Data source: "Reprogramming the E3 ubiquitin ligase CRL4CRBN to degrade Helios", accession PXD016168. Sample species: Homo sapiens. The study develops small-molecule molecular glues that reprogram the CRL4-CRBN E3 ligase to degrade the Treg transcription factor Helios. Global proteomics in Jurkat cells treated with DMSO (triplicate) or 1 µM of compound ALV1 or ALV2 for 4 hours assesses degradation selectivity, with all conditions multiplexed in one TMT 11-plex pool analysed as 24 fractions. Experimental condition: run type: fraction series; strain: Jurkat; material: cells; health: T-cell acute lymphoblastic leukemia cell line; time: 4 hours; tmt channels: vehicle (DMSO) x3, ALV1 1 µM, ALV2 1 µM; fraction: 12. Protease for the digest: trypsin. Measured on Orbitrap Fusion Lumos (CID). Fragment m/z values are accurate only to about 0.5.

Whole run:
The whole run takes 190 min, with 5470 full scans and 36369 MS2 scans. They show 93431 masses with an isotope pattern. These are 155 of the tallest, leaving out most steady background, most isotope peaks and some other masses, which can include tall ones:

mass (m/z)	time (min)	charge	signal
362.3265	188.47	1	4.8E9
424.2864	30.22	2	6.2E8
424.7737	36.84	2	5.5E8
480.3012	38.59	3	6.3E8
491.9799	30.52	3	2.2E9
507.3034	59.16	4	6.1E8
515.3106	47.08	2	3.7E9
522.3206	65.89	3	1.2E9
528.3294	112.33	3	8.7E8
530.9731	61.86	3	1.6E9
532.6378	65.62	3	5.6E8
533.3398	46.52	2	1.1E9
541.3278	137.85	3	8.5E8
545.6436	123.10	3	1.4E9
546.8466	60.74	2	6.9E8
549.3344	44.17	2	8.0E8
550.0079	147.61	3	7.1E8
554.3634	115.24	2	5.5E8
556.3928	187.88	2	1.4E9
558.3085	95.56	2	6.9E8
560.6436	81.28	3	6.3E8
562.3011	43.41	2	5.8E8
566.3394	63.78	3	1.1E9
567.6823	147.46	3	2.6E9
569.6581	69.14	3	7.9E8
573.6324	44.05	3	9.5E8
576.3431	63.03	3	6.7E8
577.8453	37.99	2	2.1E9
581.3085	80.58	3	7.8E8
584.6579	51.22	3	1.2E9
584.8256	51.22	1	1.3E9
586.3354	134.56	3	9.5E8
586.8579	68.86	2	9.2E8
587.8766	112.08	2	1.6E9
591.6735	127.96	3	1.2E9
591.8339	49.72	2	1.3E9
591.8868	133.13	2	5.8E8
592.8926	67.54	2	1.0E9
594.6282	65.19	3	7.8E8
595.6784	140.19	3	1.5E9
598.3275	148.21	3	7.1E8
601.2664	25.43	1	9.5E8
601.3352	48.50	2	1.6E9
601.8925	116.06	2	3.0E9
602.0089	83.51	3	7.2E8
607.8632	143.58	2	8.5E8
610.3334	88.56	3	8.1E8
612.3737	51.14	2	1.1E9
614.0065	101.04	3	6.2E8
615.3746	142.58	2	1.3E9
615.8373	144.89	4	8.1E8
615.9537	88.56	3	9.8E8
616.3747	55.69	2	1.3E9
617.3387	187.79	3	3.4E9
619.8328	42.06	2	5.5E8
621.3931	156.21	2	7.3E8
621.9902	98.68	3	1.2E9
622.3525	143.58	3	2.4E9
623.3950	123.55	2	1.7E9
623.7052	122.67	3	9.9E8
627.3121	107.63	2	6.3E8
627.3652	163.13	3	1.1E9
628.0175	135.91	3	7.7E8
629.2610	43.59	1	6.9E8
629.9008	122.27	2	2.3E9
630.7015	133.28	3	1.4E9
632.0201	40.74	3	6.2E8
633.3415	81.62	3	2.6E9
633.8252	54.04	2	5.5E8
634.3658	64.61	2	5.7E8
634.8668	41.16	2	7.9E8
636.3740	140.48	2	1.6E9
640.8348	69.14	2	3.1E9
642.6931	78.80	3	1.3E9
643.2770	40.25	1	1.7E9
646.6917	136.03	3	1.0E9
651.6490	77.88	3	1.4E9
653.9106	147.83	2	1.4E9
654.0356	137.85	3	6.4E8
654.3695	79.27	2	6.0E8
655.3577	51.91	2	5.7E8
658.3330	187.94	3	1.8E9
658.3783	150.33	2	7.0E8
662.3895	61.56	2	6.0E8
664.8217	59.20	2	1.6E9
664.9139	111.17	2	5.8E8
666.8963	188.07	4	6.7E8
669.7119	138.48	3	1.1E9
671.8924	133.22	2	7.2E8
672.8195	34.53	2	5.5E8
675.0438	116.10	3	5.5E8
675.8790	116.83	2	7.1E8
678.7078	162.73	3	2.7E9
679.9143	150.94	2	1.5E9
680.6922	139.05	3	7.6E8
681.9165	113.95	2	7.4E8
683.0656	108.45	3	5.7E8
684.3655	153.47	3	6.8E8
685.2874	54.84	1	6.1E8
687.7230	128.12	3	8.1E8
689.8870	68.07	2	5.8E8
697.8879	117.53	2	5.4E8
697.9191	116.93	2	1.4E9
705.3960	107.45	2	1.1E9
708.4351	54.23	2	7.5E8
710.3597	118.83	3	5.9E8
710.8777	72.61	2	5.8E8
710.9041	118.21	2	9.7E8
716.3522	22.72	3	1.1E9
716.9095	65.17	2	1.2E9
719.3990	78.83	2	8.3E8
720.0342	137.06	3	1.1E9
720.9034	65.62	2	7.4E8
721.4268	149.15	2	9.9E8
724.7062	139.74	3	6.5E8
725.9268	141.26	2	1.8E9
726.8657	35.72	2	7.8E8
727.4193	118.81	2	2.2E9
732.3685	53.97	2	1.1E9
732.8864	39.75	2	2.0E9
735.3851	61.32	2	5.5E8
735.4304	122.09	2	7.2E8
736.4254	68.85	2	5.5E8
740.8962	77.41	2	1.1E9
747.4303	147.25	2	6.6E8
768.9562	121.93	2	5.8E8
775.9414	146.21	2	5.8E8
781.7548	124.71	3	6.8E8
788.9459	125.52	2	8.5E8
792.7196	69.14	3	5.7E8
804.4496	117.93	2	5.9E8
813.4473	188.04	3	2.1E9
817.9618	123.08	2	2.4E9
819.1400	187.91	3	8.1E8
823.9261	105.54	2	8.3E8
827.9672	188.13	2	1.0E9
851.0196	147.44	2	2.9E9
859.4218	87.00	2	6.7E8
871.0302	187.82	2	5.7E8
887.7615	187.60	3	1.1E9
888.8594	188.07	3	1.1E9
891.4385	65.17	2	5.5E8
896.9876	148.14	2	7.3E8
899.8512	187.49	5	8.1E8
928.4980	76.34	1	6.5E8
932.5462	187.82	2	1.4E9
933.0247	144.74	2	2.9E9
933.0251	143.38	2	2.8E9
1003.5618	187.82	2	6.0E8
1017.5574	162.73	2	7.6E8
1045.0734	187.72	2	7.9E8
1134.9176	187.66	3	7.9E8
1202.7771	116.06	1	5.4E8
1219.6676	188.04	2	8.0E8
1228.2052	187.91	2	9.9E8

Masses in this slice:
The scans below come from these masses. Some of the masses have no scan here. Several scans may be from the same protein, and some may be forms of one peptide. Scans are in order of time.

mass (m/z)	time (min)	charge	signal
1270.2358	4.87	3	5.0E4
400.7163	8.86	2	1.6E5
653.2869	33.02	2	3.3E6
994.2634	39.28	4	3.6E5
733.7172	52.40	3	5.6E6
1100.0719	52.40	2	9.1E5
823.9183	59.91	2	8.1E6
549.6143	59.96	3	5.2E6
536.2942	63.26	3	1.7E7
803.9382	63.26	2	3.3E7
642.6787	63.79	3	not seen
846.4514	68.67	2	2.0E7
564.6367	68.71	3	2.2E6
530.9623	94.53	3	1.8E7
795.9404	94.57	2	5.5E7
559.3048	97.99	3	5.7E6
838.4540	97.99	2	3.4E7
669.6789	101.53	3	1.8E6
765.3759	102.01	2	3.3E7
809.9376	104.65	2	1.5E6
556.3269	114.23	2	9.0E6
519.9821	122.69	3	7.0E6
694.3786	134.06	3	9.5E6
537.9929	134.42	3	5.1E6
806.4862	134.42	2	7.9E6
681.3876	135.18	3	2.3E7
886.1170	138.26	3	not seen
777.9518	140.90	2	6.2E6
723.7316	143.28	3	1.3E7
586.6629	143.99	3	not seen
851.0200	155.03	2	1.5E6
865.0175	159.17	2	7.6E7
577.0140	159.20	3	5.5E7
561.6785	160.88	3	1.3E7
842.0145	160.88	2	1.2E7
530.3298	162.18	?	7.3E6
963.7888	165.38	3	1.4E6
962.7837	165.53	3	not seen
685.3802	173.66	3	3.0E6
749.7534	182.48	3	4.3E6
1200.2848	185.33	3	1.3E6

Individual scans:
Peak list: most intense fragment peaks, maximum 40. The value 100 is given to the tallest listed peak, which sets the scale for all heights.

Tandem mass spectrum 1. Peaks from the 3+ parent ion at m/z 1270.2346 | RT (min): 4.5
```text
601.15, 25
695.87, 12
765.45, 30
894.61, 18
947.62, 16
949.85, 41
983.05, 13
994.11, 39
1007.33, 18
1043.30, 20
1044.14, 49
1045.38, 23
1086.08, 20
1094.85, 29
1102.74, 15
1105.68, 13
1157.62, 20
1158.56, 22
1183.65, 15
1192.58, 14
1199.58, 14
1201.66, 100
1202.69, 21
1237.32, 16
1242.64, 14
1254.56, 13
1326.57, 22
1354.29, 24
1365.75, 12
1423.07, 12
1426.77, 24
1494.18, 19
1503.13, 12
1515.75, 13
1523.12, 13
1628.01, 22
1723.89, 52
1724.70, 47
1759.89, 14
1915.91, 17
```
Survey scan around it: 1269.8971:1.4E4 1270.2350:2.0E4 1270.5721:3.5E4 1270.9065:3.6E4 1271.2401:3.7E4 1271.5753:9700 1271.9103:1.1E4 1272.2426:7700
Proposed peptide: (+229.16)-LGLGIDEDDPTADDTSAAVTEEM(+31.99)PPLEGDDDTSR
P(correct): 40%
Protein: Heat shock protein HSP 90-alpha (HSP90AA1, P07900), if the peptide is right
Peak assignments:
- 765.45: y7
- 894.61: y8
- 1007.33: y9
- 1201.66: y11
- 947.62: y17²⁺
- 983.05: y18²⁺
- 1326.57: y25²⁺
- 1157.62: b9
- 1254.56: b10
- 1426.77: b12
- 1915.91: b17
- 994.11: b18²⁺
- 1158.56: b21²⁺
- 1523.12: b27²⁺
- 949.85: b17-H2O²⁺
- 1723.89: y15 or b31²⁺
- 1202.69: y11 13C

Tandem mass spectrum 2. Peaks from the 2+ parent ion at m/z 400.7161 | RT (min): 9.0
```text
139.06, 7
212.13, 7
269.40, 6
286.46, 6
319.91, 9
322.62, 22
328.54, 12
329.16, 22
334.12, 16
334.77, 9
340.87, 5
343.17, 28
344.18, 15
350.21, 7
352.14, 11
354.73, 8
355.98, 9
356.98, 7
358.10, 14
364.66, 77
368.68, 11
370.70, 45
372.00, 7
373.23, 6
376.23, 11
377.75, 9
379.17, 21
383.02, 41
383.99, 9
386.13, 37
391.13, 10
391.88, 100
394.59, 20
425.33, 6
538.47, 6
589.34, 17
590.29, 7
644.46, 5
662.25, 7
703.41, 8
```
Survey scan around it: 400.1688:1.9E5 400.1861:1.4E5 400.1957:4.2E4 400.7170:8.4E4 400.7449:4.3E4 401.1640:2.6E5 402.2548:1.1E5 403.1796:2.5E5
Proposed peptide: no peptide assigned

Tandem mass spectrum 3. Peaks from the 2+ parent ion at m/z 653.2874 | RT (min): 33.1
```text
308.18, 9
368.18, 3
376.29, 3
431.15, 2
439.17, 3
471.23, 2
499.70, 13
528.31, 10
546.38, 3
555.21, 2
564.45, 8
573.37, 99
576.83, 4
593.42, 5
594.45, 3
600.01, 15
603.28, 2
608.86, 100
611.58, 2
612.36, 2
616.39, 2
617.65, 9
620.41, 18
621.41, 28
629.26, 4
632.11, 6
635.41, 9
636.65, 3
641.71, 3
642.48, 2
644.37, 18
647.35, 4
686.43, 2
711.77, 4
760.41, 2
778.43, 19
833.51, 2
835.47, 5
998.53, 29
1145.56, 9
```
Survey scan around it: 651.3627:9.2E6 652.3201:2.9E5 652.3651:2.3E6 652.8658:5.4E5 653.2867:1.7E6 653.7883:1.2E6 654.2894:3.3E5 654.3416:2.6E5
Proposed peptide: (+229.16)-DNSTMGYM(+15.99)AA
P(correct): 99%
Protein: Heat shock protein HSP 90-alpha (HSP90AA1, P07900)
Peak assignments:
- 308.18: y3
- 471.23: y4
- 546.38: b3
- 647.35: b4
- 778.43: b5
- 835.47: b6
- 998.53: b7
- 1145.56: b8
- 629.26: b4-H2O
- 528.31: y5 or b3-H2O
- 644.37: parent-H2O²⁺

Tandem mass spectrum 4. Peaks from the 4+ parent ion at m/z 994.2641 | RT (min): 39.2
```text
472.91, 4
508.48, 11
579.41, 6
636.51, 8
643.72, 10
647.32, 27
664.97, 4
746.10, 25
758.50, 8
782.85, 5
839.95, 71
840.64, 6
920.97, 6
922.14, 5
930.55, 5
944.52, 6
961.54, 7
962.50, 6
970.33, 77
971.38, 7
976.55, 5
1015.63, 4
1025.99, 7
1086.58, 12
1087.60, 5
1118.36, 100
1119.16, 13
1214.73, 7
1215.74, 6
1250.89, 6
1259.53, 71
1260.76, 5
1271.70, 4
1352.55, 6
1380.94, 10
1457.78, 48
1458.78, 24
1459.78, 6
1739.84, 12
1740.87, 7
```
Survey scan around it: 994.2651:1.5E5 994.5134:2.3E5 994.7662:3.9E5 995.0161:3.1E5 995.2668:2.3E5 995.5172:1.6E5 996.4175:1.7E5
Proposed peptide: (+229.16)-AATEGVGEAAQGGEPGQPAQPPPQPHPPPPQQQHK(+229.16)
P(correct): 90%
Protein: Protein farnesyltransferase/geranylgeranyltransferase type-1 subunit alpha (FNTA, P49354)
Peak assignments:
- 643.72: y9²⁺
- 970.33: y15²⁺
- 1118.36: y18²⁺
- 746.10: y18³⁺
- 1259.53: y21²⁺
- 839.95: y21³⁺
- 1352.55: y23²⁺
- 1380.94: y24²⁺
- 758.50: b6
- 944.52: b8
- 472.91: b8²⁺
- 1015.63: b9
- 508.48: b9²⁺
- 1086.58: b10
- 1214.73: b11
- 1271.70: b12
- 636.51: b12²⁺
- 664.97: b13²⁺
- 1457.78: b14
- 1739.84: b17
- 976.55: y6-H2O
- 1087.60: b10 13C
- 1215.74: b11 13C
- 1458.78: b14 13C
- 1740.87: b17 13C

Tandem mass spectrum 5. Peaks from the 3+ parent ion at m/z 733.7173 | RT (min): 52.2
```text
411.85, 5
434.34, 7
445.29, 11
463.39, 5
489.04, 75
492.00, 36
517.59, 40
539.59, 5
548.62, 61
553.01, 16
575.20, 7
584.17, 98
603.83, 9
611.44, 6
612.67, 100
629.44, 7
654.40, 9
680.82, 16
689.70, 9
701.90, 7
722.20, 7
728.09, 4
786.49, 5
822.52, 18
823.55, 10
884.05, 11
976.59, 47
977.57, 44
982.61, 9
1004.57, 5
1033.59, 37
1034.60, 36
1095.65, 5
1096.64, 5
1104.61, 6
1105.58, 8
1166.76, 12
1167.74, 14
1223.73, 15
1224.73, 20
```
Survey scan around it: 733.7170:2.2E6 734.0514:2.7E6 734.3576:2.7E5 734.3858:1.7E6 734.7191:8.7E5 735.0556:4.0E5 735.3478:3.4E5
Proposed peptide: (+229.16)-SQPSPQAGLAGPGPAGYSTAR
P(correct): 90%
Protein: Synaptojanin-1 (SYNJ1, O43426)
Peak assignments:
- 434.34: y4
- 654.40: y6
- 822.52: y8
- 411.85: y8²⁺
- 976.59: y10
- 489.04: y10²⁺
- 1033.59: y11
- 517.59: y11²⁺
- 1104.61: y12
- 553.01: y12²⁺
- 445.29: b2
- 629.44: b4
- 463.39: b7²⁺
- 982.61: b8
- 492.00: b8²⁺
- 1095.65: b9
- 548.62: b9²⁺
- 1166.76: b10
- 584.17: b10²⁺
- 1223.73: b11
- 612.67: b11²⁺
- 689.70: b13²⁺
- 611.44: b4-H2O
- 728.09: parent-H2O³⁺
- 823.55: y8 13C

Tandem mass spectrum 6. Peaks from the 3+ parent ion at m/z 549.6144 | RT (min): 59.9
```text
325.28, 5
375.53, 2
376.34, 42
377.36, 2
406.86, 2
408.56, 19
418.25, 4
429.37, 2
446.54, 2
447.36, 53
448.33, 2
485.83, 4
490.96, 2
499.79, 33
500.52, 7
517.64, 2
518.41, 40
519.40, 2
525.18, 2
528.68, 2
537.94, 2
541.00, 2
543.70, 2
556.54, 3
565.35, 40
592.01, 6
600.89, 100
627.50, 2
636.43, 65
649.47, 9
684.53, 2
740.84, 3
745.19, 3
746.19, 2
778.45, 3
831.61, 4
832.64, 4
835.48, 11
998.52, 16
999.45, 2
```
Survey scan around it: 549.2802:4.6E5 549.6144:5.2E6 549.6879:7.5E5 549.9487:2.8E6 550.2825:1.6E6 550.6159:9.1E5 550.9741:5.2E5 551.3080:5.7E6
Against scan 3, this peptide measures about 341.26 Da heavier. Recurring here: scan 3's b5, b6 and b7. Moved by the same mass: scan 3's y3 to 649.47 (y4 here).
Proposed peptide: (+229.16)-DNSTMGYMAAK(+229.16)
P(correct): 99%
Protein: Heat shock protein HSP 90-alpha (HSP90AA1, P07900)
Peak assignments:
- 376.34: y1
- 447.36: y2
- 518.41: y3
- 649.47: y4
- 325.28: y4²⁺
- 778.45: b5
- 835.48: b6
- 418.25: b6²⁺
- 998.52: b7
- 499.79: b7²⁺
- 565.35: b8²⁺
- 600.89: b9²⁺
- 636.43: b10²⁺
- 429.37: y2-H2O
- 490.96: b7-H2O²⁺
- 592.01: b9-H2O²⁺
- 627.50: b10-H2O²⁺
- 377.36: y1 13C
- 448.33: y2 13C
- 519.40: y3 13C
- 999.45: b7 13C

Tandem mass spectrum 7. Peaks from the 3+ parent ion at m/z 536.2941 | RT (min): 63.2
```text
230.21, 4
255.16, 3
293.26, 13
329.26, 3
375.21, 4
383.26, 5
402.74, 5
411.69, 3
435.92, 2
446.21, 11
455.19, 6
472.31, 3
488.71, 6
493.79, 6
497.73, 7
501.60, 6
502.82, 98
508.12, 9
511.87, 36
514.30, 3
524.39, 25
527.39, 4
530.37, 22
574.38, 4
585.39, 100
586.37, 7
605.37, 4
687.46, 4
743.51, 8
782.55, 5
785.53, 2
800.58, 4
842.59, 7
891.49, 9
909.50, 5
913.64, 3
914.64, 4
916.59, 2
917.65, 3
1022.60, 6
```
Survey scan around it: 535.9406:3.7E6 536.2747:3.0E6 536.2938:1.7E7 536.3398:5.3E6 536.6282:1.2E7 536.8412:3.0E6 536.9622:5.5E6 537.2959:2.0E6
Proposed peptide: (+229.16)-ESM(+15.99)ATGSIPITVR
P(correct): 99%
Protein: DNA replication licensing factor MCM2 (MCM2, P49736)
Peak assignments:
- 375.21: y3
- 585.39: y5
- 293.26: y5²⁺
- 785.53: y7
- 842.59: y8
- 472.31: y9²⁺
- 508.12: y10²⁺
- 909.50: b7
- 455.19: b7²⁺
- 1022.60: b8
- 511.87: b8²⁺
- 402.74: b6-H2O²⁺
- 891.49: b7-H2O
- 502.82: b8-H2O²⁺
- 446.21: b2 or b7-H2O²⁺
- 530.37: parent-H2O³⁺
- 586.37: y5 13C

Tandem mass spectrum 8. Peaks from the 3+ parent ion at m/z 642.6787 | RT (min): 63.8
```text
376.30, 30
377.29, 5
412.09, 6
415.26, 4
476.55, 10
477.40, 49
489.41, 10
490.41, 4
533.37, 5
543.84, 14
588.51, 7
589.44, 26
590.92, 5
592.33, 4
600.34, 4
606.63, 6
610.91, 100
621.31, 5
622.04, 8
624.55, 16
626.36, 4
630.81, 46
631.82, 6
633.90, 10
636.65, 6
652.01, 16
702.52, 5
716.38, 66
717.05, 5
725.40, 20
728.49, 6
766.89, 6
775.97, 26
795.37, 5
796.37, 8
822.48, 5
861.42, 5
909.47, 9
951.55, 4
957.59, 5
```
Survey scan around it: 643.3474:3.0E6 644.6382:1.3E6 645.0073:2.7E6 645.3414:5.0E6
Proposed peptide: (+229.16)-ELQQTQEDTFTK(+229.16)
P(correct): 99%
Protein: Coiled-coil domain-containing protein 171 (CCDC171, Q6TFL3)
Peak assignments:
- 376.30: y1
- 477.40: y2
- 624.55: y3
- 728.49: b4
- 957.59: b6
- 543.84: b7²⁺
- 652.01: b9²⁺
- 822.48: y5-H2O
- 951.55: y6-H2O
- 476.55: y6-H2O²⁺
- 590.92: y8-H2O²⁺
- 592.33: b8-H2O²⁺
- 716.38: b10-H2O²⁺
- 725.40: y4 or b10²⁺
- 377.29: y1 13C

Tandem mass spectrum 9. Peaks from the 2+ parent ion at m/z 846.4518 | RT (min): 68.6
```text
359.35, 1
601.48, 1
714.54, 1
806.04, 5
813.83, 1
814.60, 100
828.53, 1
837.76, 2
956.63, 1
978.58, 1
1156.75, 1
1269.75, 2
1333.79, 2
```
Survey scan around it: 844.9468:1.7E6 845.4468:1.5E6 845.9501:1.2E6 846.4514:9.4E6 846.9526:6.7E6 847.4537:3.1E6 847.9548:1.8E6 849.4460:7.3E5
Proposed peptide: (+229.16)-EAGNINQSLM(+15.99)TLR
P(correct): 90%
Protein: Kinesin-like protein KIF23 (KIF23, Q02241)
Peak assignments:
- 359.35: b1
- 601.48: b4
- 714.54: b5
- 828.53: b6
- 956.63: b7
- 1156.75: b9

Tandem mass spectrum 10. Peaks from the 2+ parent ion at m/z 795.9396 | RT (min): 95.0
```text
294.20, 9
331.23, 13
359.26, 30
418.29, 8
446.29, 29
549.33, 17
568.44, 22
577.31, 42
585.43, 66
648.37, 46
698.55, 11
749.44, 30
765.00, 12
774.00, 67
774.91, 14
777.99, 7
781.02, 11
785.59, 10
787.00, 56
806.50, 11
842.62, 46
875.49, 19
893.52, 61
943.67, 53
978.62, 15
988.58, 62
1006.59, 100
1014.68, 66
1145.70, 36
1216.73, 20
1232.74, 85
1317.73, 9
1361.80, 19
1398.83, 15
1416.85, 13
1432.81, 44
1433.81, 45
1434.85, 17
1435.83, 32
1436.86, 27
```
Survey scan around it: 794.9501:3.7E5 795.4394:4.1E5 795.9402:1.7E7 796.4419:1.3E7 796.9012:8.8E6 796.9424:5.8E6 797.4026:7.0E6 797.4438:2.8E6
Compared with scan 7, the neutral mass is about 16.00 Da lighter. The peaks in common include that scan's y5, y7 and y8. Shifted by that mass: that scan's b7 to 893.52, b8 to 1006.59.
Proposed peptide: (+229.16)-ESMATGSIPITVR
P(correct): 99%
Protein: DNA replication licensing factor MCM2 (MCM2, P49736)
Peak assignments:
- 585.43: y5
- 698.55: y6
- 785.59: y7
- 842.62: y8
- 943.67: y9
- 1014.68: y10
- 1145.70: y11
- 1232.74: y12
- 359.26: b1
- 446.29: b2
- 577.31: b3
- 648.37: b4
- 749.44: b5
- 806.50: b6
- 893.52: b7
- 1006.59: b8
- 1216.73: b10
- 1317.73: b11
- 1416.85: b12
- 568.44: y5-NH3
- 875.49: b7-H2O
- 988.58: b8-H2O
- 1398.83: b12-H2O
- 331.23: a1
- 418.29: a2
- 549.33: a3
- 978.62: a8
- 787.00: parent-H2O²⁺

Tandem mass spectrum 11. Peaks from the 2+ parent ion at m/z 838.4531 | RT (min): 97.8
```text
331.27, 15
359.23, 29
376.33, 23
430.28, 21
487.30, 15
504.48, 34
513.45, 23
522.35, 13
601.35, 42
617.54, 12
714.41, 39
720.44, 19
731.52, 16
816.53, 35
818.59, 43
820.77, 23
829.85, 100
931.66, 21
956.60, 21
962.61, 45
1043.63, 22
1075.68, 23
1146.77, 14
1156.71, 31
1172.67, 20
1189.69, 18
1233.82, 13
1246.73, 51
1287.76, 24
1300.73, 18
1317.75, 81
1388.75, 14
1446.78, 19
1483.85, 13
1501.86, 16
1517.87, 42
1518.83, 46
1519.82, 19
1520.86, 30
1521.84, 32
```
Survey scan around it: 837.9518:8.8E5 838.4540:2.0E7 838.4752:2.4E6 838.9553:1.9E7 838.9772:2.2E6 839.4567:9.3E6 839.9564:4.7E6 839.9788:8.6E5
Relative to scan 9, the neutral mass is about 16.00 Da lighter. The peaks in common include scan 9's b1, b4, b5, b7 and b9.
Proposed peptide: (+229.16)-EAGNINQSLMTLR
P(correct): 99%
Protein: Kinesin-like protein KIF23 (KIF23, Q02241)
Peak assignments:
- 720.44: y6
- 962.61: y8
- 1075.68: y9
- 1189.69: y10
- 1246.73: y11
- 1317.75: y12
- 359.23: b1
- 430.28: b2
- 487.30: b3
- 601.35: b4
- 714.41: b5
- 956.60: b7
- 1043.63: b8
- 1156.71: b9
- 1287.76: b10
- 1388.75: b11
- 1501.86: b12
- 1172.67: y10-NH3
- 1300.73: y12-NH3
- 1483.85: b12-H2O
- 331.27: a1
- 829.85: parent-H2O²⁺

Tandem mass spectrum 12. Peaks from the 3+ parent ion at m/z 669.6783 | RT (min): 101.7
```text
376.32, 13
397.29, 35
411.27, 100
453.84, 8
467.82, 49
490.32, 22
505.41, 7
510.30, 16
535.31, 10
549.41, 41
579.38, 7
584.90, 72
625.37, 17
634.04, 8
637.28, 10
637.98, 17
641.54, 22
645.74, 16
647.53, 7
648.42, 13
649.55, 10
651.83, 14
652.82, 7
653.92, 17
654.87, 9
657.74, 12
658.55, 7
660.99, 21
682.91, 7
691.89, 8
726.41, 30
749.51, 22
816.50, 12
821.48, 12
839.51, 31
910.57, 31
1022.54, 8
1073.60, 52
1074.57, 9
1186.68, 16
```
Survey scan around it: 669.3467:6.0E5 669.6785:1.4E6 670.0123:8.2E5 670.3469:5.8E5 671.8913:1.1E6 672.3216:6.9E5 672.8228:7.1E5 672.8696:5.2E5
Proposed peptide: (+229.16)-EMPPHIYAITDTAYR
P(correct): 99%
Protein: Myosin-9 (MYH9, P35579)
Peak assignments:
- 510.30: y4
- 625.37: y5
- 726.41: y6
- 839.51: y7
- 910.57: y8
- 1073.60: y9
- 1186.68: y10
- 490.32: b2
- 821.48: b5
- 411.27: b5²⁺
- 467.82: b6²⁺
- 549.41: b7²⁺
- 584.90: b8²⁺
- 641.54: b9²⁺
- 691.89: b10²⁺
- 749.51: b11²⁺
- 682.91: b10-H2O²⁺
- 1074.57: y9 13C

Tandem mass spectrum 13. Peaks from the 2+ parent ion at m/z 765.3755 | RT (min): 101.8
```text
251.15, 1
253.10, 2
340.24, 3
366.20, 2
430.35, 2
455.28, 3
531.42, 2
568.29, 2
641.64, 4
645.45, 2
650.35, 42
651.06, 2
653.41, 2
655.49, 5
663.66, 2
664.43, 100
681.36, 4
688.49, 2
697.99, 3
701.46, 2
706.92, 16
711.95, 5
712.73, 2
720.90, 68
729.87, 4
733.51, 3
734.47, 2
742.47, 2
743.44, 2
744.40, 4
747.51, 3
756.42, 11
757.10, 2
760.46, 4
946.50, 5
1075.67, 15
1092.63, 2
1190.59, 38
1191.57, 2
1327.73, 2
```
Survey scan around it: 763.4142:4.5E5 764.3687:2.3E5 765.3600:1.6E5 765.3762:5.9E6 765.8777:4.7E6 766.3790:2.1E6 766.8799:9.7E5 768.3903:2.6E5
Proposed peptide: (+229.16)-SLTNDWEDHLA
P(correct): 99%
Protein: Heat shock protein HSP 90-alpha (HSP90AA1, P07900) (or a close relative)
Peak assignments:
- 340.24: y3
- 455.28: y4
- 430.35: b2
- 531.42: b3
- 645.45: b4
- 760.46: b5
- 946.50: b6
- 1075.67: b7
- 1190.59: b8
- 1327.73: b9
- 664.43: b9²⁺
- 720.90: b10²⁺
- 742.47: b5-H2O
- 756.42: parent-H2O²⁺
- 1191.57: b8 13C

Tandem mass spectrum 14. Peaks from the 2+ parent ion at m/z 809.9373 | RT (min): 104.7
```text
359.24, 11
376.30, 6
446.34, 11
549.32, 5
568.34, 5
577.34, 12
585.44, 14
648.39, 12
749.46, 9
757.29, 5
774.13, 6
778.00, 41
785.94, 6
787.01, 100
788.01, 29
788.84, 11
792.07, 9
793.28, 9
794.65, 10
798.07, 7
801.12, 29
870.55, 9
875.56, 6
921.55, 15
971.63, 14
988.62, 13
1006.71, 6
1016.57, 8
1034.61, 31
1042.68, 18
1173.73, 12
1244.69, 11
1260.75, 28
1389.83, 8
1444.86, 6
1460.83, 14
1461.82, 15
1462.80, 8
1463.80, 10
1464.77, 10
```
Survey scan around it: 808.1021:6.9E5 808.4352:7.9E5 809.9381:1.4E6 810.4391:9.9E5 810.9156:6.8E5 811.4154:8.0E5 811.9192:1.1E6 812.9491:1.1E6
Proposed peptide: unassigned

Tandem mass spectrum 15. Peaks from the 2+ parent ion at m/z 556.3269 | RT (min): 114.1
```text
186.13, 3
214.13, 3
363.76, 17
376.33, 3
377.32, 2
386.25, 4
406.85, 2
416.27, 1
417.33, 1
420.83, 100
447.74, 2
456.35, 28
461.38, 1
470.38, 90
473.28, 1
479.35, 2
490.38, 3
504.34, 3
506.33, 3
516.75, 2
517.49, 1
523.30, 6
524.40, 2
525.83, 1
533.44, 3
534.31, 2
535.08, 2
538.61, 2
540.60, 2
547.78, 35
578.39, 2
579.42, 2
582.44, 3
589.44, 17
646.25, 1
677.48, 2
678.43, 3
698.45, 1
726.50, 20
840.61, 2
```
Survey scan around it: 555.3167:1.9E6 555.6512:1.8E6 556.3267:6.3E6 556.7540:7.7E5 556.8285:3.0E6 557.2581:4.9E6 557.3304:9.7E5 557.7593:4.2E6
Proposed peptide: (+229.16)-FLVFNSR
P(correct): 90%
Protein: Glycerol kinase 3 (GK3, Q14409)
Peak assignments:
- 376.33: y3
- 523.30: y4
- 490.38: b2
- 589.44: b3
- 506.33: y4-NH3
- 547.78: parent-H2O²⁺
- 524.40: y4 13C

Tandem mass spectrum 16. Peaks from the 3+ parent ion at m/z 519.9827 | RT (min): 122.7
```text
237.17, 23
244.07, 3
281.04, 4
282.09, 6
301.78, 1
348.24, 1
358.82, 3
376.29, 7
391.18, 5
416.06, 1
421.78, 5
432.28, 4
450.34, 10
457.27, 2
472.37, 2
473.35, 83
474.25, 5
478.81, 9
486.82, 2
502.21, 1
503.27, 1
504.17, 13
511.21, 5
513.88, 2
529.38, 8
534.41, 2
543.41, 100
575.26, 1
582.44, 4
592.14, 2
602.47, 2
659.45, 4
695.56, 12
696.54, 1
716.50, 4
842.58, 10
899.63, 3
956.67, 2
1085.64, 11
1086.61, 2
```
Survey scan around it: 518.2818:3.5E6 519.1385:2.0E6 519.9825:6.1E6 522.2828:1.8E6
Proposed peptide: RGLALALFGGEPK(+229.16)
P(correct): 99%
Protein: DNA replication licensing factor MCM2 (MCM2, P49736)
Peak assignments:
- 376.29: y1
- 473.35: y2
- 237.17: y2²⁺
- 602.47: y3
- 659.45: y4
- 716.50: y5
- 358.82: y5²⁺
- 432.28: y6²⁺
- 582.44: b6
- 695.56: b7
- 842.58: b8
- 421.78: b8²⁺
- 899.63: b9
- 450.34: b9²⁺
- 956.67: b10
- 478.81: b10²⁺
- 1085.64: b11
- 543.41: b11²⁺
- 474.25: y2 13C
- 696.54: b7 13C
- 1086.61: b11 13C

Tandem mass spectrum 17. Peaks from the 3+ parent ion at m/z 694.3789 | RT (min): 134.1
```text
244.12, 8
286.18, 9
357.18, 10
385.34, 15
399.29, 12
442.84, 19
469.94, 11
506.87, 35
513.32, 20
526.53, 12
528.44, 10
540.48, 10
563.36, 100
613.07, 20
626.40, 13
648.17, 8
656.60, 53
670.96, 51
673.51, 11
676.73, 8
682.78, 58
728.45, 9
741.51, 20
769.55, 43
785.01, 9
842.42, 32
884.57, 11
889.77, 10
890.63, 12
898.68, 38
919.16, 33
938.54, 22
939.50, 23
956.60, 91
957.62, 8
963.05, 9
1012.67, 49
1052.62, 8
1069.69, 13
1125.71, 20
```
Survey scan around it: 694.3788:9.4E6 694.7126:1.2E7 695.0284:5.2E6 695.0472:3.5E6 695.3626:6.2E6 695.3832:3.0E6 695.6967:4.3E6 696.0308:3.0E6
Proposed peptide: (+229.16)-ANLQIDQINTDLNLE(-18.01)R
P(correct): 85%
Protein: Myosin-9 (MYH9, P35579)
Peak assignments:
- 286.18: y2
- 399.29: y3
- 513.32: y4
- 626.40: y5
- 842.42: y7
- 956.60: y8
- 1069.69: y9
- 528.44: b3
- 769.55: b5
- 385.34: b5²⁺
- 884.57: b6
- 442.84: b6²⁺
- 1012.67: b7
- 506.87: b7²⁺
- 1125.71: b8
- 563.36: b8²⁺
- 670.96: b10²⁺
- 728.45: b11²⁺
- 785.01: b12²⁺
- 898.68: b14²⁺
- 938.54: y8-H2O
- 939.50: y8-NH3
- 469.94: y8-H2O²⁺
- 1052.62: y9-NH3
- 526.53: y9-H2O²⁺
- 889.77: b14-H2O²⁺
- 656.60: b4 or y11²⁺
- 741.51: y6 or a5
- 957.62: y8 13C

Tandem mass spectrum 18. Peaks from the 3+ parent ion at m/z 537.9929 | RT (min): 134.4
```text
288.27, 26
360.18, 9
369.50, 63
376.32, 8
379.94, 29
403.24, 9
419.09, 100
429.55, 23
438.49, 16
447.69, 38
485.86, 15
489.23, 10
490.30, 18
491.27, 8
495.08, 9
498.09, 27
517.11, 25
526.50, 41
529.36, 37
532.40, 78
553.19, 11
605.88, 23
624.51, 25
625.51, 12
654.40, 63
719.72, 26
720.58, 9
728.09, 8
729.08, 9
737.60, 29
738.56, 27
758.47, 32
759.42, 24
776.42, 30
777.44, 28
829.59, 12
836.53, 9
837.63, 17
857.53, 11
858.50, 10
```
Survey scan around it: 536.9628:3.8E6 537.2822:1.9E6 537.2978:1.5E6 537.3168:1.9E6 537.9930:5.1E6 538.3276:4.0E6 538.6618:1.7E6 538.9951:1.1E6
Proposed peptide: (+229.16)-APIILVGTQSDLR
P(correct): 99%
Protein: Rho-related GTP-binding protein RhoU (RHOU, Q7L0Q8)
Peak assignments:
- 288.27: y2
- 403.24: y3
- 490.30: y4
- 360.18: y6²⁺
- 776.42: y7
- 495.08: y9²⁺
- 624.51: b4
- 737.60: b5
- 369.50: b5²⁺
- 419.09: b6²⁺
- 447.69: b7²⁺
- 498.09: b8²⁺
- 719.72: b12²⁺
- 857.53: y8-H2O
- 438.49: y8²⁺ or b7-H2O²⁺
- 532.40: parent-H2O³⁺
- 625.51: b4 13C

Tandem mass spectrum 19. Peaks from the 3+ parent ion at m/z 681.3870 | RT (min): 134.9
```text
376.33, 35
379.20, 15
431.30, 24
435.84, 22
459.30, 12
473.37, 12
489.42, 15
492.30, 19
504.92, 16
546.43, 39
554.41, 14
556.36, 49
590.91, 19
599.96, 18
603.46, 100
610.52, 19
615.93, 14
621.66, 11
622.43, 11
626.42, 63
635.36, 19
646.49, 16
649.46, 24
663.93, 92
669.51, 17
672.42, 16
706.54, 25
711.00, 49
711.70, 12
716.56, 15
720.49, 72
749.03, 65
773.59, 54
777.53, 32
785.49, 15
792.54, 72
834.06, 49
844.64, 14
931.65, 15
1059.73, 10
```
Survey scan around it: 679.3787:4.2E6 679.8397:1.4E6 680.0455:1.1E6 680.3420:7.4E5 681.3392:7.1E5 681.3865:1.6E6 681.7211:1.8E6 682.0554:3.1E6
Proposed peptide: (+229.16)-DGMSHLIQSAGLGGLK(+229.16)
P(correct): 99%
Protein: Solute carrier family 12 member 7 (SLC12A7, Q9Y666)
Peak assignments:
- 376.33: y1
- 489.42: y2
- 546.43: y3
- 603.46: y4
- 716.56: y5
- 773.59: y6
- 844.64: y7
- 931.65: y8
- 1059.73: y9
- 379.20: b5²⁺
- 435.84: b6²⁺
- 492.30: b7²⁺
- 556.36: b8²⁺
- 599.96: b9²⁺
- 635.36: b10²⁺
- 663.93: b11²⁺
- 720.49: b12²⁺
- 749.03: b13²⁺
- 777.53: b14²⁺
- 834.06: b15²⁺
- 590.91: b9-H2O²⁺
- 626.42: b10-H2O²⁺

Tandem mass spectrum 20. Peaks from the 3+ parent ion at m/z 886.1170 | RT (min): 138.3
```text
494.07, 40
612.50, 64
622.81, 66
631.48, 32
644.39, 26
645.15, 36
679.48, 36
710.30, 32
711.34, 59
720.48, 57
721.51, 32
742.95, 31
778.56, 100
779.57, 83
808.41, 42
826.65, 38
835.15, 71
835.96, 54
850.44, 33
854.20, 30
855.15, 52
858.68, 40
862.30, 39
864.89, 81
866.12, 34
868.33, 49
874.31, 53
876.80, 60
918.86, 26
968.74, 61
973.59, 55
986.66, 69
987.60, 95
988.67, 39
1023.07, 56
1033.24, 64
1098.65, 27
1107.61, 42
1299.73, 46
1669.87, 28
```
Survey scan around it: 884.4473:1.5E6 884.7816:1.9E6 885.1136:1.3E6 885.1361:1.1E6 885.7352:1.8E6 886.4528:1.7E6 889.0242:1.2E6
Proposed peptide: (+229.16)-VFGC(+57.02)DLGEHLSNSGQDVPQVLR
P(correct): 90%
Protein: Rho GTPase-activating protein 33 (ARHGAP33, O14559)
Peak assignments:
- 612.50: y5
- 826.65: y7
- 1098.65: y10
- 1299.73: y12
- 868.33: y16²⁺
- 808.41: b5
- 1107.61: b8
- 622.81: b9²⁺
- 679.48: b10²⁺
- 973.59: b16²⁺
- 1023.07: b17²⁺

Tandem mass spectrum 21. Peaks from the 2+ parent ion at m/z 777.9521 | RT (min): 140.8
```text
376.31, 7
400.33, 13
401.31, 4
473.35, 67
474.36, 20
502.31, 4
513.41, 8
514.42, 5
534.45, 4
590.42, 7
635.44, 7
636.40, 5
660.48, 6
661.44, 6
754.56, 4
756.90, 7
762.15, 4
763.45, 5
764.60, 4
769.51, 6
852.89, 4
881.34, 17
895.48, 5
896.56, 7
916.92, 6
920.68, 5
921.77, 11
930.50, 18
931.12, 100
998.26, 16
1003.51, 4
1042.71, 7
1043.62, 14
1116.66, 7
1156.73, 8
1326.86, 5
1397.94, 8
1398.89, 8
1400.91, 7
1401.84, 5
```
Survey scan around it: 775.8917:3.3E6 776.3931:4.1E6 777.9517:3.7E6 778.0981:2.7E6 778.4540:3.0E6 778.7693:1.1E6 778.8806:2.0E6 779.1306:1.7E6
Proposed peptide: (+229.16)-GLIFMETSAK(+229.16)
P(correct): 90%
Protein: Ras-related protein Rab-2A (RAB2A, P61019) (or a close relative)
Peak assignments:
- 376.31: y1
- 534.45: y3
- 635.44: y4
- 895.48: y6
- 1042.71: y7
- 400.33: b2
- 513.41: b3
- 660.48: b4
- 920.68: b6
- 1003.51: b7-H2O
- 763.45: a5
- 401.31: b2 13C

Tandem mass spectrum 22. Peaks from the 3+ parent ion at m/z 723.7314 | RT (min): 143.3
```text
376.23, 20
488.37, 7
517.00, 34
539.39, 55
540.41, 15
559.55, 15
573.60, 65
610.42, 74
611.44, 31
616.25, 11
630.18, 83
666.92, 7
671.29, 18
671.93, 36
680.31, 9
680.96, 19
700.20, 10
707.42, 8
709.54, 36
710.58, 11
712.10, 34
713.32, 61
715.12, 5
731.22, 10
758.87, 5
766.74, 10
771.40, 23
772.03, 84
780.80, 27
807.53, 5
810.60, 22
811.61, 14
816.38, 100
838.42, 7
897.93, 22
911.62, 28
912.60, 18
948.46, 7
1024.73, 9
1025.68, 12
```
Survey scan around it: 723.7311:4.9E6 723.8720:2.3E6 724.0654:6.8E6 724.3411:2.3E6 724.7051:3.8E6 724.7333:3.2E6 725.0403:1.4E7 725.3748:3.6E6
Proposed peptide: (+229.16)-C(+57.02)VFSDHGLLTTVAYK(+229.16)
P(correct): 99%
Protein: Glycerol kinase 3 (GK3, Q14409) (or a close relative)
Peak assignments:
- 376.23: y1
- 539.39: y2
- 610.42: y3
- 709.54: y4
- 810.60: y5
- 911.62: y6
- 1024.73: y7
- 838.42: b5
- 488.37: b6²⁺
- 517.00: b7²⁺
- 573.60: b8²⁺
- 630.18: b9²⁺
- 680.31: b10²⁺
- 731.22: b11²⁺
- 780.80: b12²⁺
- 816.38: b13²⁺
- 897.93: b14²⁺
- 715.12: y11-H2O²⁺
- 771.40: b12-H2O²⁺
- 540.41: y2 13C
- 611.44: y3 13C
- 710.58: y4 13C
- 811.61: y5 13C
- 912.60: y6 13C

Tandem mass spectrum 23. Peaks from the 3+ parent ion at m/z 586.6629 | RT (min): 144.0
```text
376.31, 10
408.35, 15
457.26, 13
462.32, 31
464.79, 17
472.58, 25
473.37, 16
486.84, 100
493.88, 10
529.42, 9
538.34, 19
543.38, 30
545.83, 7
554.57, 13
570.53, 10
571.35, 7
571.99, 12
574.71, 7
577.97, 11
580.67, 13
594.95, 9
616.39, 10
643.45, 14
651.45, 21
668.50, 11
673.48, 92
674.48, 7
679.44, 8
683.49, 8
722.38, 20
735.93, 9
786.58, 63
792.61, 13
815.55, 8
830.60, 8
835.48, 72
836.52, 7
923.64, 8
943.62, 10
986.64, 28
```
Proposed peptide: (+229.16)-YQ(+0.98)EALHLGSQLLR
P(correct): 95%
Protein: 26S proteasome non-ATPase regulatory subunit 11 (PSMD11, O00231)
Peak assignments:
- 529.42: y4
- 616.39: y5
- 673.48: y6
- 786.58: y7
- 923.64: y8
- 462.32: y8²⁺
- 554.57: y10²⁺
- 683.49: y12²⁺
- 651.45: b3
- 722.38: b4
- 835.48: b5
- 486.84: b6²⁺
- 543.38: b7²⁺
- 571.99: b8²⁺
- 679.44: b10²⁺
- 735.93: b11²⁺
- 792.61: b12²⁺
- 580.67: parent-H2O³⁺
- 836.52: b5 13C

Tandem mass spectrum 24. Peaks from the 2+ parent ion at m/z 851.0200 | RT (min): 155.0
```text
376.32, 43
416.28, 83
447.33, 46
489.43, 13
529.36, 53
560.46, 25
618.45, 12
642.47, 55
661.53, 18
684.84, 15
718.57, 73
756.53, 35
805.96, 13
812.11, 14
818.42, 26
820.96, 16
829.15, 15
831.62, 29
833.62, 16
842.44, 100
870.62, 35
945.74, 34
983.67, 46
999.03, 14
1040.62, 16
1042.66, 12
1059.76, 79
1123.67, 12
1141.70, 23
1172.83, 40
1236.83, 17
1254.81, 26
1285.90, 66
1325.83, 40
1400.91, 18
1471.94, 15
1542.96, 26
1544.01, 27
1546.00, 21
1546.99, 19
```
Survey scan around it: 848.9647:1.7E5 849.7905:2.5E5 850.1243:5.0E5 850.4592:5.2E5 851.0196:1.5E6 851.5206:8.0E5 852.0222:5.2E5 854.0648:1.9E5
Proposed peptide: (+229.16)-ADLINNLGTIAK(+229.16)
P(correct): 99%
Protein: Heat shock protein HSP 90-alpha (HSP90AA1, P07900) (or a close relative)
Peak assignments:
- 376.32: y1
- 447.33: y2
- 560.46: y3
- 661.53: y4
- 718.57: y5
- 831.62: y6
- 945.74: y7
- 1059.76: y8
- 1172.83: y9
- 1285.90: y10
- 1400.91: y11
- 416.28: b2
- 529.36: b3
- 642.47: b4
- 756.53: b5
- 870.62: b6
- 983.67: b7
- 1040.62: b8
- 1141.70: b9
- 1254.81: b10
- 1325.83: b11
- 1042.66: y8-NH3
- 1123.67: b9-H2O
- 1236.83: b10-H2O
- 842.44: parent-H2O²⁺

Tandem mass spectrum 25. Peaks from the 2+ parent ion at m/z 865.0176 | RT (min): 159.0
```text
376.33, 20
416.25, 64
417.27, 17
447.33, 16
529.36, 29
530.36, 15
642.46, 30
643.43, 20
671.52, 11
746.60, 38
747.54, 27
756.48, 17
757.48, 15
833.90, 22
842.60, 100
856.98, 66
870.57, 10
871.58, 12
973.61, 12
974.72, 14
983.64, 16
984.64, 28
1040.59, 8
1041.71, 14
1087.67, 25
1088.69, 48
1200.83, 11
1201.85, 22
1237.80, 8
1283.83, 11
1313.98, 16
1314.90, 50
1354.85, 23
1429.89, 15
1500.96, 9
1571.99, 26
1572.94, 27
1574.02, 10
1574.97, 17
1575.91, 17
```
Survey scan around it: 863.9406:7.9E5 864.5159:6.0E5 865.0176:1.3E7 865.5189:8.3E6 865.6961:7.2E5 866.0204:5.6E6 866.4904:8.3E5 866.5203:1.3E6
Compared with scan 24, the neutral mass is about 28.00 Da heavier. The peaks in common include scan 24's b3, b4, b5, b6, b7, b8, y1 and y2. Shifted by that mass: that scan's y5 to 746.60, y7 to 973.61, y8 to 1087.67, y9 to 1200.83, y10 to 1313.98.
Proposed peptide: (+229.16)-ADLINNLGT(+27.99)IAK(+229.16)
P(correct): 85%
Protein: Heat shock protein HSP 90-alpha (HSP90AA1, P07900) (or a close relative)
Peak assignments:
- 376.33: y1
- 447.33: y2
- 746.60: y5
- 973.61: y7
- 1087.67: y8
- 1200.83: y9
- 1313.98: y10
- 416.25: b2
- 529.36: b3
- 642.46: b4
- 756.48: b5
- 870.57: b6
- 983.64: b7
- 1040.59: b8
- 671.52: y4-H2O
- 842.60: y6-NH3
- 856.98: parent-NH3²⁺
- 417.27: b2 13C

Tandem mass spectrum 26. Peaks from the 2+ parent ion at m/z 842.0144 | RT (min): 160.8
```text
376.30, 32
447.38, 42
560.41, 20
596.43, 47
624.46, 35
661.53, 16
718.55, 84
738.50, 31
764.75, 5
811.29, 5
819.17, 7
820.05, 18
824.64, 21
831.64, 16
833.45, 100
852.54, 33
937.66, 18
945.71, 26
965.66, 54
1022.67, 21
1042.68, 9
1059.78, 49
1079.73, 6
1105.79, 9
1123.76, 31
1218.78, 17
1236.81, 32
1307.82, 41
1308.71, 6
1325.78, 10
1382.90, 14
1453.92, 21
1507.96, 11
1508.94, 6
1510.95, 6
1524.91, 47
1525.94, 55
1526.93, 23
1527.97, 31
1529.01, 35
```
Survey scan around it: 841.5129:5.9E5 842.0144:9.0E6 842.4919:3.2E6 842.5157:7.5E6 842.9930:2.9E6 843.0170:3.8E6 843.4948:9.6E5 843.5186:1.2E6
Compared with scan 24, the neutral mass is about 18.01 Da lighter. The peaks in common include scan 24's y1, y2, y3, y4, y5, y6, y7 and y8. Shifted by that mass: that scan's b4 to 624.46, b5 to 738.50, b6 to 852.54, b7 to 965.66, b8 to 1022.67.
Proposed peptide: (+229.16)-AD(-18.01)LINNLGTIAK(+229.16)
P(correct): 85%
Protein: Heat shock protein HSP 90-alpha (HSP90AA1, P07900) (or a close relative)
Peak assignments:
- 376.30: y1
- 447.38: y2
- 560.41: y3
- 661.53: y4
- 718.55: y5
- 831.64: y6
- 945.71: y7
- 1059.78: y8
- 1382.90: y11
- 624.46: b4
- 738.50: b5
- 852.54: b6
- 965.66: b7
- 1022.67: b8
- 1123.76: b9
- 1236.81: b10
- 1307.82: b11
- 1042.68: y8-NH3
- 1105.79: b9-H2O
- 1218.78: b10-H2O
- 596.43: a4
- 824.64: a6
- 937.66: a7
- 833.45: parent-H2O²⁺
- 1308.71: b11 13C

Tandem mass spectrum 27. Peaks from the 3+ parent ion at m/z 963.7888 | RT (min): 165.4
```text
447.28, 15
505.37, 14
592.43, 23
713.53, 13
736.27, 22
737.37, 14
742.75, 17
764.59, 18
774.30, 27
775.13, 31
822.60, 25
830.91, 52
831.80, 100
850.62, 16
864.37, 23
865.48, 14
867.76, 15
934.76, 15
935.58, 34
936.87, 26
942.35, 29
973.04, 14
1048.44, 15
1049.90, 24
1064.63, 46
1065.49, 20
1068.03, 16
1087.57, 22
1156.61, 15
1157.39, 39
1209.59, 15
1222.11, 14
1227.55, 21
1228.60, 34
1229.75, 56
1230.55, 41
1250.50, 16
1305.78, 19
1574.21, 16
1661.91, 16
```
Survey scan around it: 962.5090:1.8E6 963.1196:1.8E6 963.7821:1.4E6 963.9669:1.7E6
Proposed peptide: (+229.16)-LMC(+57.02)ELGN(+0.98)SAVNQIYEAQC(+57.02)EGAGSR selected as M+2
P(correct): 45%
Alternative assignments: (+229.16)-LMC(+57.02)ELGNSAVNQIYEAQC(+57.02)EGAGSR selected as M+3 (40%)
Either deamidation, or the instrument picked a heavier isotope.
Protein: Arf-GAP with coiled-coil, ANK repeat and PH domain-containing protein 3 (ACAP3, Q96P50)
Peak assignments for the leading candidate:
- 447.28: y5
- 736.27: y7
- 864.37: y8
- 935.58: y9
- 1064.63: y10
- 1227.55: y11
- 1048.44: b7
- 1305.78: b10
- 774.30: b12²⁺
- 830.91: b13²⁺
- 1156.61: b18²⁺
- 1209.59: y11-H2O
- 865.48: y8 13C
- 1065.49: y10 13C

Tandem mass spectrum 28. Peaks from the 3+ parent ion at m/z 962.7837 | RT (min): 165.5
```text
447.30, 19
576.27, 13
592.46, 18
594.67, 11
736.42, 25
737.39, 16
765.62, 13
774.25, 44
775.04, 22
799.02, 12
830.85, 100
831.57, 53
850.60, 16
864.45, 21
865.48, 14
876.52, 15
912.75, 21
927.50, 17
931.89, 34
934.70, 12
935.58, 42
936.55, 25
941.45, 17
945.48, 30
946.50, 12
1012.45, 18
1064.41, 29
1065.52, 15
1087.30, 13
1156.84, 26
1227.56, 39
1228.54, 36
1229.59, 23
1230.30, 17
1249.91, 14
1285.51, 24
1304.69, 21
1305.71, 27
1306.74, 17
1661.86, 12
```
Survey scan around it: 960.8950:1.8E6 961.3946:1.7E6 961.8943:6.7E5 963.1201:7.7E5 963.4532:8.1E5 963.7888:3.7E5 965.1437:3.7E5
Proposed peptide: (+229.16)-LMC(+57.02)ELGNSAVNQIYEAQC(+57.02)EGAGSR
P(correct): 90%
Protein: Arf-GAP with coiled-coil, ANK repeat and PH domain-containing protein 3 (ACAP3, Q96P50)
Peak assignments:
- 447.30: y5
- 576.27: y6
- 736.42: y7
- 864.45: y8
- 935.58: y9
- 1064.41: y10
- 1227.56: y11
- 876.52: b5
- 1304.69: b10
- 774.25: b12²⁺
- 830.85: b13²⁺
- 1012.45: b16²⁺
- 865.48: y8 13C
- 936.55: y9 13C
- 1065.52: y10 13C
- 1228.54: y11 13C

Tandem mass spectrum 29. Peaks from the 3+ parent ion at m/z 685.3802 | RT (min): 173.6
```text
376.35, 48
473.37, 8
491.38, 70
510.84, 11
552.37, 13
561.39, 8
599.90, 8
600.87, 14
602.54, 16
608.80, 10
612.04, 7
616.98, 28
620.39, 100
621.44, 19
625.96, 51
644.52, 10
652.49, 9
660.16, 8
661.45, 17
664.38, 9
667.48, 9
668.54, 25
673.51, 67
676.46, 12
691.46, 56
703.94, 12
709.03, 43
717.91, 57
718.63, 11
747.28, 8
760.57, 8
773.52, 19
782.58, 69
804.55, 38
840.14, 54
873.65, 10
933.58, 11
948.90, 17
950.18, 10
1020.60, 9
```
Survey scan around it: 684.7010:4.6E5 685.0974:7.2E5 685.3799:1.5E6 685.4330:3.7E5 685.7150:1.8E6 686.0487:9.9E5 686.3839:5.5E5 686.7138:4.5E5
Proposed peptide: K(+229.16)C(+57.02)LELFTELAEDK(+229.16)
P(correct): 65%
Alternative assignments: (+229.16)-KC(+57.02)LELFTELAEDK(+229.16) (35%)
The doubt is over which residue is modified.
Protein: Heat shock protein HSP 90-alpha (HSP90AA1, P07900)
Peak assignments for the leading candidate:
- 376.35: y1
- 491.38: y2
- 620.39: y3
- 691.46: y4
- 804.55: y5
- 933.58: y6
- 760.57: b4
- 873.65: b5
- 1020.60: b6
- 510.84: b6²⁺
- 561.39: b7²⁺
- 625.96: b8²⁺
- 717.91: b10²⁺
- 782.58: b11²⁺
- 840.14: b12²⁺
- 473.37: y2-H2O
- 552.37: b7-H2O²⁺
- 616.98: b8-H2O²⁺
- 709.03: b10-H2O²⁺
- 773.52: b11-H2O²⁺
- 673.51: b9-H2O²⁺ or y4-H2O
- 621.44: y3 13C

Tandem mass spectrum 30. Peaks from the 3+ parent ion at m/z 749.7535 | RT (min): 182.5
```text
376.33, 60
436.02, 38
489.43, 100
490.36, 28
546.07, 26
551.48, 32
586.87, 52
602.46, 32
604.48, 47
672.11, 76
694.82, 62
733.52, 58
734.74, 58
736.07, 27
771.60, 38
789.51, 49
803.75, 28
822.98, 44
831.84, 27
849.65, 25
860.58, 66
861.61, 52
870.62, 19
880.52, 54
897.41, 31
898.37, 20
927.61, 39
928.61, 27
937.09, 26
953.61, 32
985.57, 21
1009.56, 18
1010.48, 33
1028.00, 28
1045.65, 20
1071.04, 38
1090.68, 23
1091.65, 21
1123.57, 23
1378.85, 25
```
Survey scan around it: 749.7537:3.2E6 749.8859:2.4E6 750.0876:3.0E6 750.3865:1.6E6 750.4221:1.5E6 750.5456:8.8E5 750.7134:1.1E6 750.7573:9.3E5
Proposed peptide: (+229.16)-IFAS(+27.99)IAPSIYGHEDIK(+229.16)
P(correct): 85%
Protein: DNA replication licensing factor MCM2 (MCM2, P49736)
Peak assignments:
- 376.33: y1
- 489.43: y2
- 604.48: y3
- 733.52: y4
- 870.62: y5
- 436.02: y5²⁺
- 927.61: y6
- 1090.68: y7
- 546.07: y7²⁺
- 602.46: y8²⁺
- 694.82: y10²⁺
- 586.87: y14³⁺
- 789.51: b5
- 860.58: b6
- 928.61: y6 13C

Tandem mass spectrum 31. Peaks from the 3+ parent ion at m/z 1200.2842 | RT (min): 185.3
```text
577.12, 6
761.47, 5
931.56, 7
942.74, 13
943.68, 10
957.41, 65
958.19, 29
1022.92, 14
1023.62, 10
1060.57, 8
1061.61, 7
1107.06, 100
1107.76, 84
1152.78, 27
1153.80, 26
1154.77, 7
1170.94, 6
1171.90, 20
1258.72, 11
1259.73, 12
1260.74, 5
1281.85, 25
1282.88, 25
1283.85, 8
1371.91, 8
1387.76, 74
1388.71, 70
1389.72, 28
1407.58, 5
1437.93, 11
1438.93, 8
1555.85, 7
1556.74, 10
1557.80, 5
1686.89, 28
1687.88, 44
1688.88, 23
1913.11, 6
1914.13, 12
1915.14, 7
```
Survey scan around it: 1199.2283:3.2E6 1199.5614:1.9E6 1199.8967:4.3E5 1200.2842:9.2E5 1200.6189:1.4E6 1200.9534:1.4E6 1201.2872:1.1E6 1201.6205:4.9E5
Proposed peptide: (+229.16)-EEEGLANGSAAEPAMPNTYGVEPLPQEVLK(+229.16)
P(correct): 90%
Protein: DNA replication licensing factor MCM2 (MCM2, P49736)
Peak assignments:
- 942.74: y6
- 1152.78: y8
- 577.12: y8²⁺
- 1281.85: y9
- 1437.93: y11
- 1913.11: y15
- 957.41: y15²⁺
- 1022.92: y16²⁺
- 1107.06: y18²⁺
- 1556.74: y28²⁺
- 1258.72: b11
- 1387.76: b12
- 1555.85: b14
- 1686.89: b15
- 943.68: y6 13C
- 1282.88: y9 13C
- 1388.71: b12 13C
- 1438.93: y11 13C

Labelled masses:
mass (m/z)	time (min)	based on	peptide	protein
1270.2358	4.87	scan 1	(+229.16)-LGLGIDEDDPTADDTSAAVTEEM(+31.99)PPLEGDDDTSR (only a guess)	HSP90AA1, if the peptide is right
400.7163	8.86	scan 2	not assigned	-
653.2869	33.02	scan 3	(+229.16)-DNSTMGYM(+15.99)AA	HSP90AA1
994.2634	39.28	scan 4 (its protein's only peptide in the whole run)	(+229.16)-AATEGVGEAAQGGEPGQPAQPPPQPHPPPPQQQHK(+229.16)	FNTA (rests on one peptide)
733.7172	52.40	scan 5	(+229.16)-SQPSPQAGLAGPGPAGYSTAR	SYNJ1
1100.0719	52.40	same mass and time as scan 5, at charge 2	(+229.16)-SQPSPQAGLAGPGPAGYSTAR	SYNJ1
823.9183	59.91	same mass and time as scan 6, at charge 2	(+229.16)-DNSTMGYMAAK(+229.16)	HSP90AA1
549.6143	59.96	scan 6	(+229.16)-DNSTMGYMAAK(+229.16)	HSP90AA1
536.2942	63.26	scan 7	(+229.16)-ESM(+15.99)ATGSIPITVR	MCM2
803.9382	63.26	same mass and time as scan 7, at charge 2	(+229.16)-ESM(+15.99)ATGSIPITVR	MCM2
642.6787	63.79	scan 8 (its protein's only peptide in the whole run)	(+229.16)-ELQQTQEDTFTK(+229.16)	CCDC171 (rests on one peptide)
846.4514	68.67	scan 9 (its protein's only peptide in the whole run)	(+229.16)-EAGNINQSLM(+15.99)TLR	KIF23 (rests on one peptide)
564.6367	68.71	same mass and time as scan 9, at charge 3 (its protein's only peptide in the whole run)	(+229.16)-EAGNINQSLM(+15.99)TLR	KIF23 (rests on one peptide)
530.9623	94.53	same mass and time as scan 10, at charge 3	(+229.16)-ESMATGSIPITVR	MCM2
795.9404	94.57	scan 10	(+229.16)-ESMATGSIPITVR	MCM2
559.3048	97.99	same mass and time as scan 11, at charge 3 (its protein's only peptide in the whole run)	(+229.16)-EAGNINQSLMTLR	KIF23 (rests on one peptide)
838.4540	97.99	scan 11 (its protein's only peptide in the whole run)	(+229.16)-EAGNINQSLMTLR	KIF23 (rests on one peptide)
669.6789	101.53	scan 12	(+229.16)-EMPPHIYAITDTAYR	MYH9
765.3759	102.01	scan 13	(+229.16)-SLTNDWEDHLA	HSP90AA1 (or a close relative)
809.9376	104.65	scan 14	not assigned	-
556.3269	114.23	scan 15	(+229.16)-FLVFNSR	GK3
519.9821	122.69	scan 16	RGLALALFGGEPK(+229.16)	MCM2
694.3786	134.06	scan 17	(+229.16)-ANLQIDQINTDLNLE(-18.01)R	MYH9
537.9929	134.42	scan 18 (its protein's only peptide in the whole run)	(+229.16)-APIILVGTQSDLR	RHOU (rests on one peptide)
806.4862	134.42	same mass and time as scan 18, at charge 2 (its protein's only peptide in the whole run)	(+229.16)-APIILVGTQSDLR	RHOU (rests on one peptide)
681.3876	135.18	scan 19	(+229.16)-DGMSHLIQSAGLGGLK(+229.16)	SLC12A7
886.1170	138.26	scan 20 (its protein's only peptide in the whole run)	(+229.16)-VFGC(+57.02)DLGEHLSNSGQDVPQVLR	ARHGAP33 (rests on one peptide)
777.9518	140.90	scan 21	(+229.16)-GLIFMETSAK(+229.16)	RAB2A (or a close relative)
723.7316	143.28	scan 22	(+229.16)-C(+57.02)VFSDHGLLTTVAYK(+229.16)	GK3 (or a close relative)
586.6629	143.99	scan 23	(+229.16)-YQ(+0.98)EALHLGSQLLR	PSMD11
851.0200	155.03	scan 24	(+229.16)-ADLINNLGTIAK(+229.16)	HSP90AA1 (or a close relative)
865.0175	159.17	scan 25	(+229.16)-ADLINNLGT(+27.99)IAK(+229.16)	HSP90AA1 (or a close relative)
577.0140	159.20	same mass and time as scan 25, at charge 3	(+229.16)-ADLINNLGT(+27.99)IAK(+229.16)	HSP90AA1 (or a close relative)
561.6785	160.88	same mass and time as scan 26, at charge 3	(+229.16)-AD(-18.01)LINNLGTIAK(+229.16)	HSP90AA1 (or a close relative)
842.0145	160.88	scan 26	(+229.16)-AD(-18.01)LINNLGTIAK(+229.16)	HSP90AA1 (or a close relative)
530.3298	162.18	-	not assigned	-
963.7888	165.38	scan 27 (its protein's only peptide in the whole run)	(+229.16)-LMC(+57.02)ELGN(+0.98)SAVNQIYEAQC(+57.02)EGAGSR selected as M+2 (uncertain)	ACAP3 (rests on one peptide)
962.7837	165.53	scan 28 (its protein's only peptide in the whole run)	(+229.16)-LMC(+57.02)ELGNSAVNQIYEAQC(+57.02)EGAGSR	ACAP3 (rests on one peptide)
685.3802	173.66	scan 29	K(+229.16)C(+57.02)LELFTELAEDK(+229.16) (site uncertain)	HSP90AA1
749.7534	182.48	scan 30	(+229.16)-IFAS(+27.99)IAPSIYGHEDIK(+229.16)	MCM2
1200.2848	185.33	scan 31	(+229.16)-EEEGLANGSAAEPAMPNTYGVEPLPQEVLK(+229.16)	MCM2

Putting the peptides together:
- Scans 3, 6, 13, 24, 25, 26 and 29: 5 peptides of Heat shock protein HSP 90-alpha (HSP90AA1, P07900). These scans cover residues 101-112, 315-325, 419-431 and 621-631 of its 732 residues. 2 of the peptides could also come from a close relative. Scan 1 may belong here too.
- Scans 7, 10, 16, 30 and 31: 4 peptides of DNA replication licensing factor MCM2 (MCM2, P49736). These scans cover residues 477-505, 692-721 and 753-765 of its 904 residues.
- Scans 12 and 17: 2 peptides of Myosin-9 (MYH9, P35579). These scans cover residues 145-159 and 1755-1770 of its 1960 residues.
- Scans 15 and 22: 2 peptides of Glycerol kinase 3 (GK3, Q14409). These scans cover residues 25-31 and 293-307 of its 553 residues. 1 of the peptides could also come from a close relative.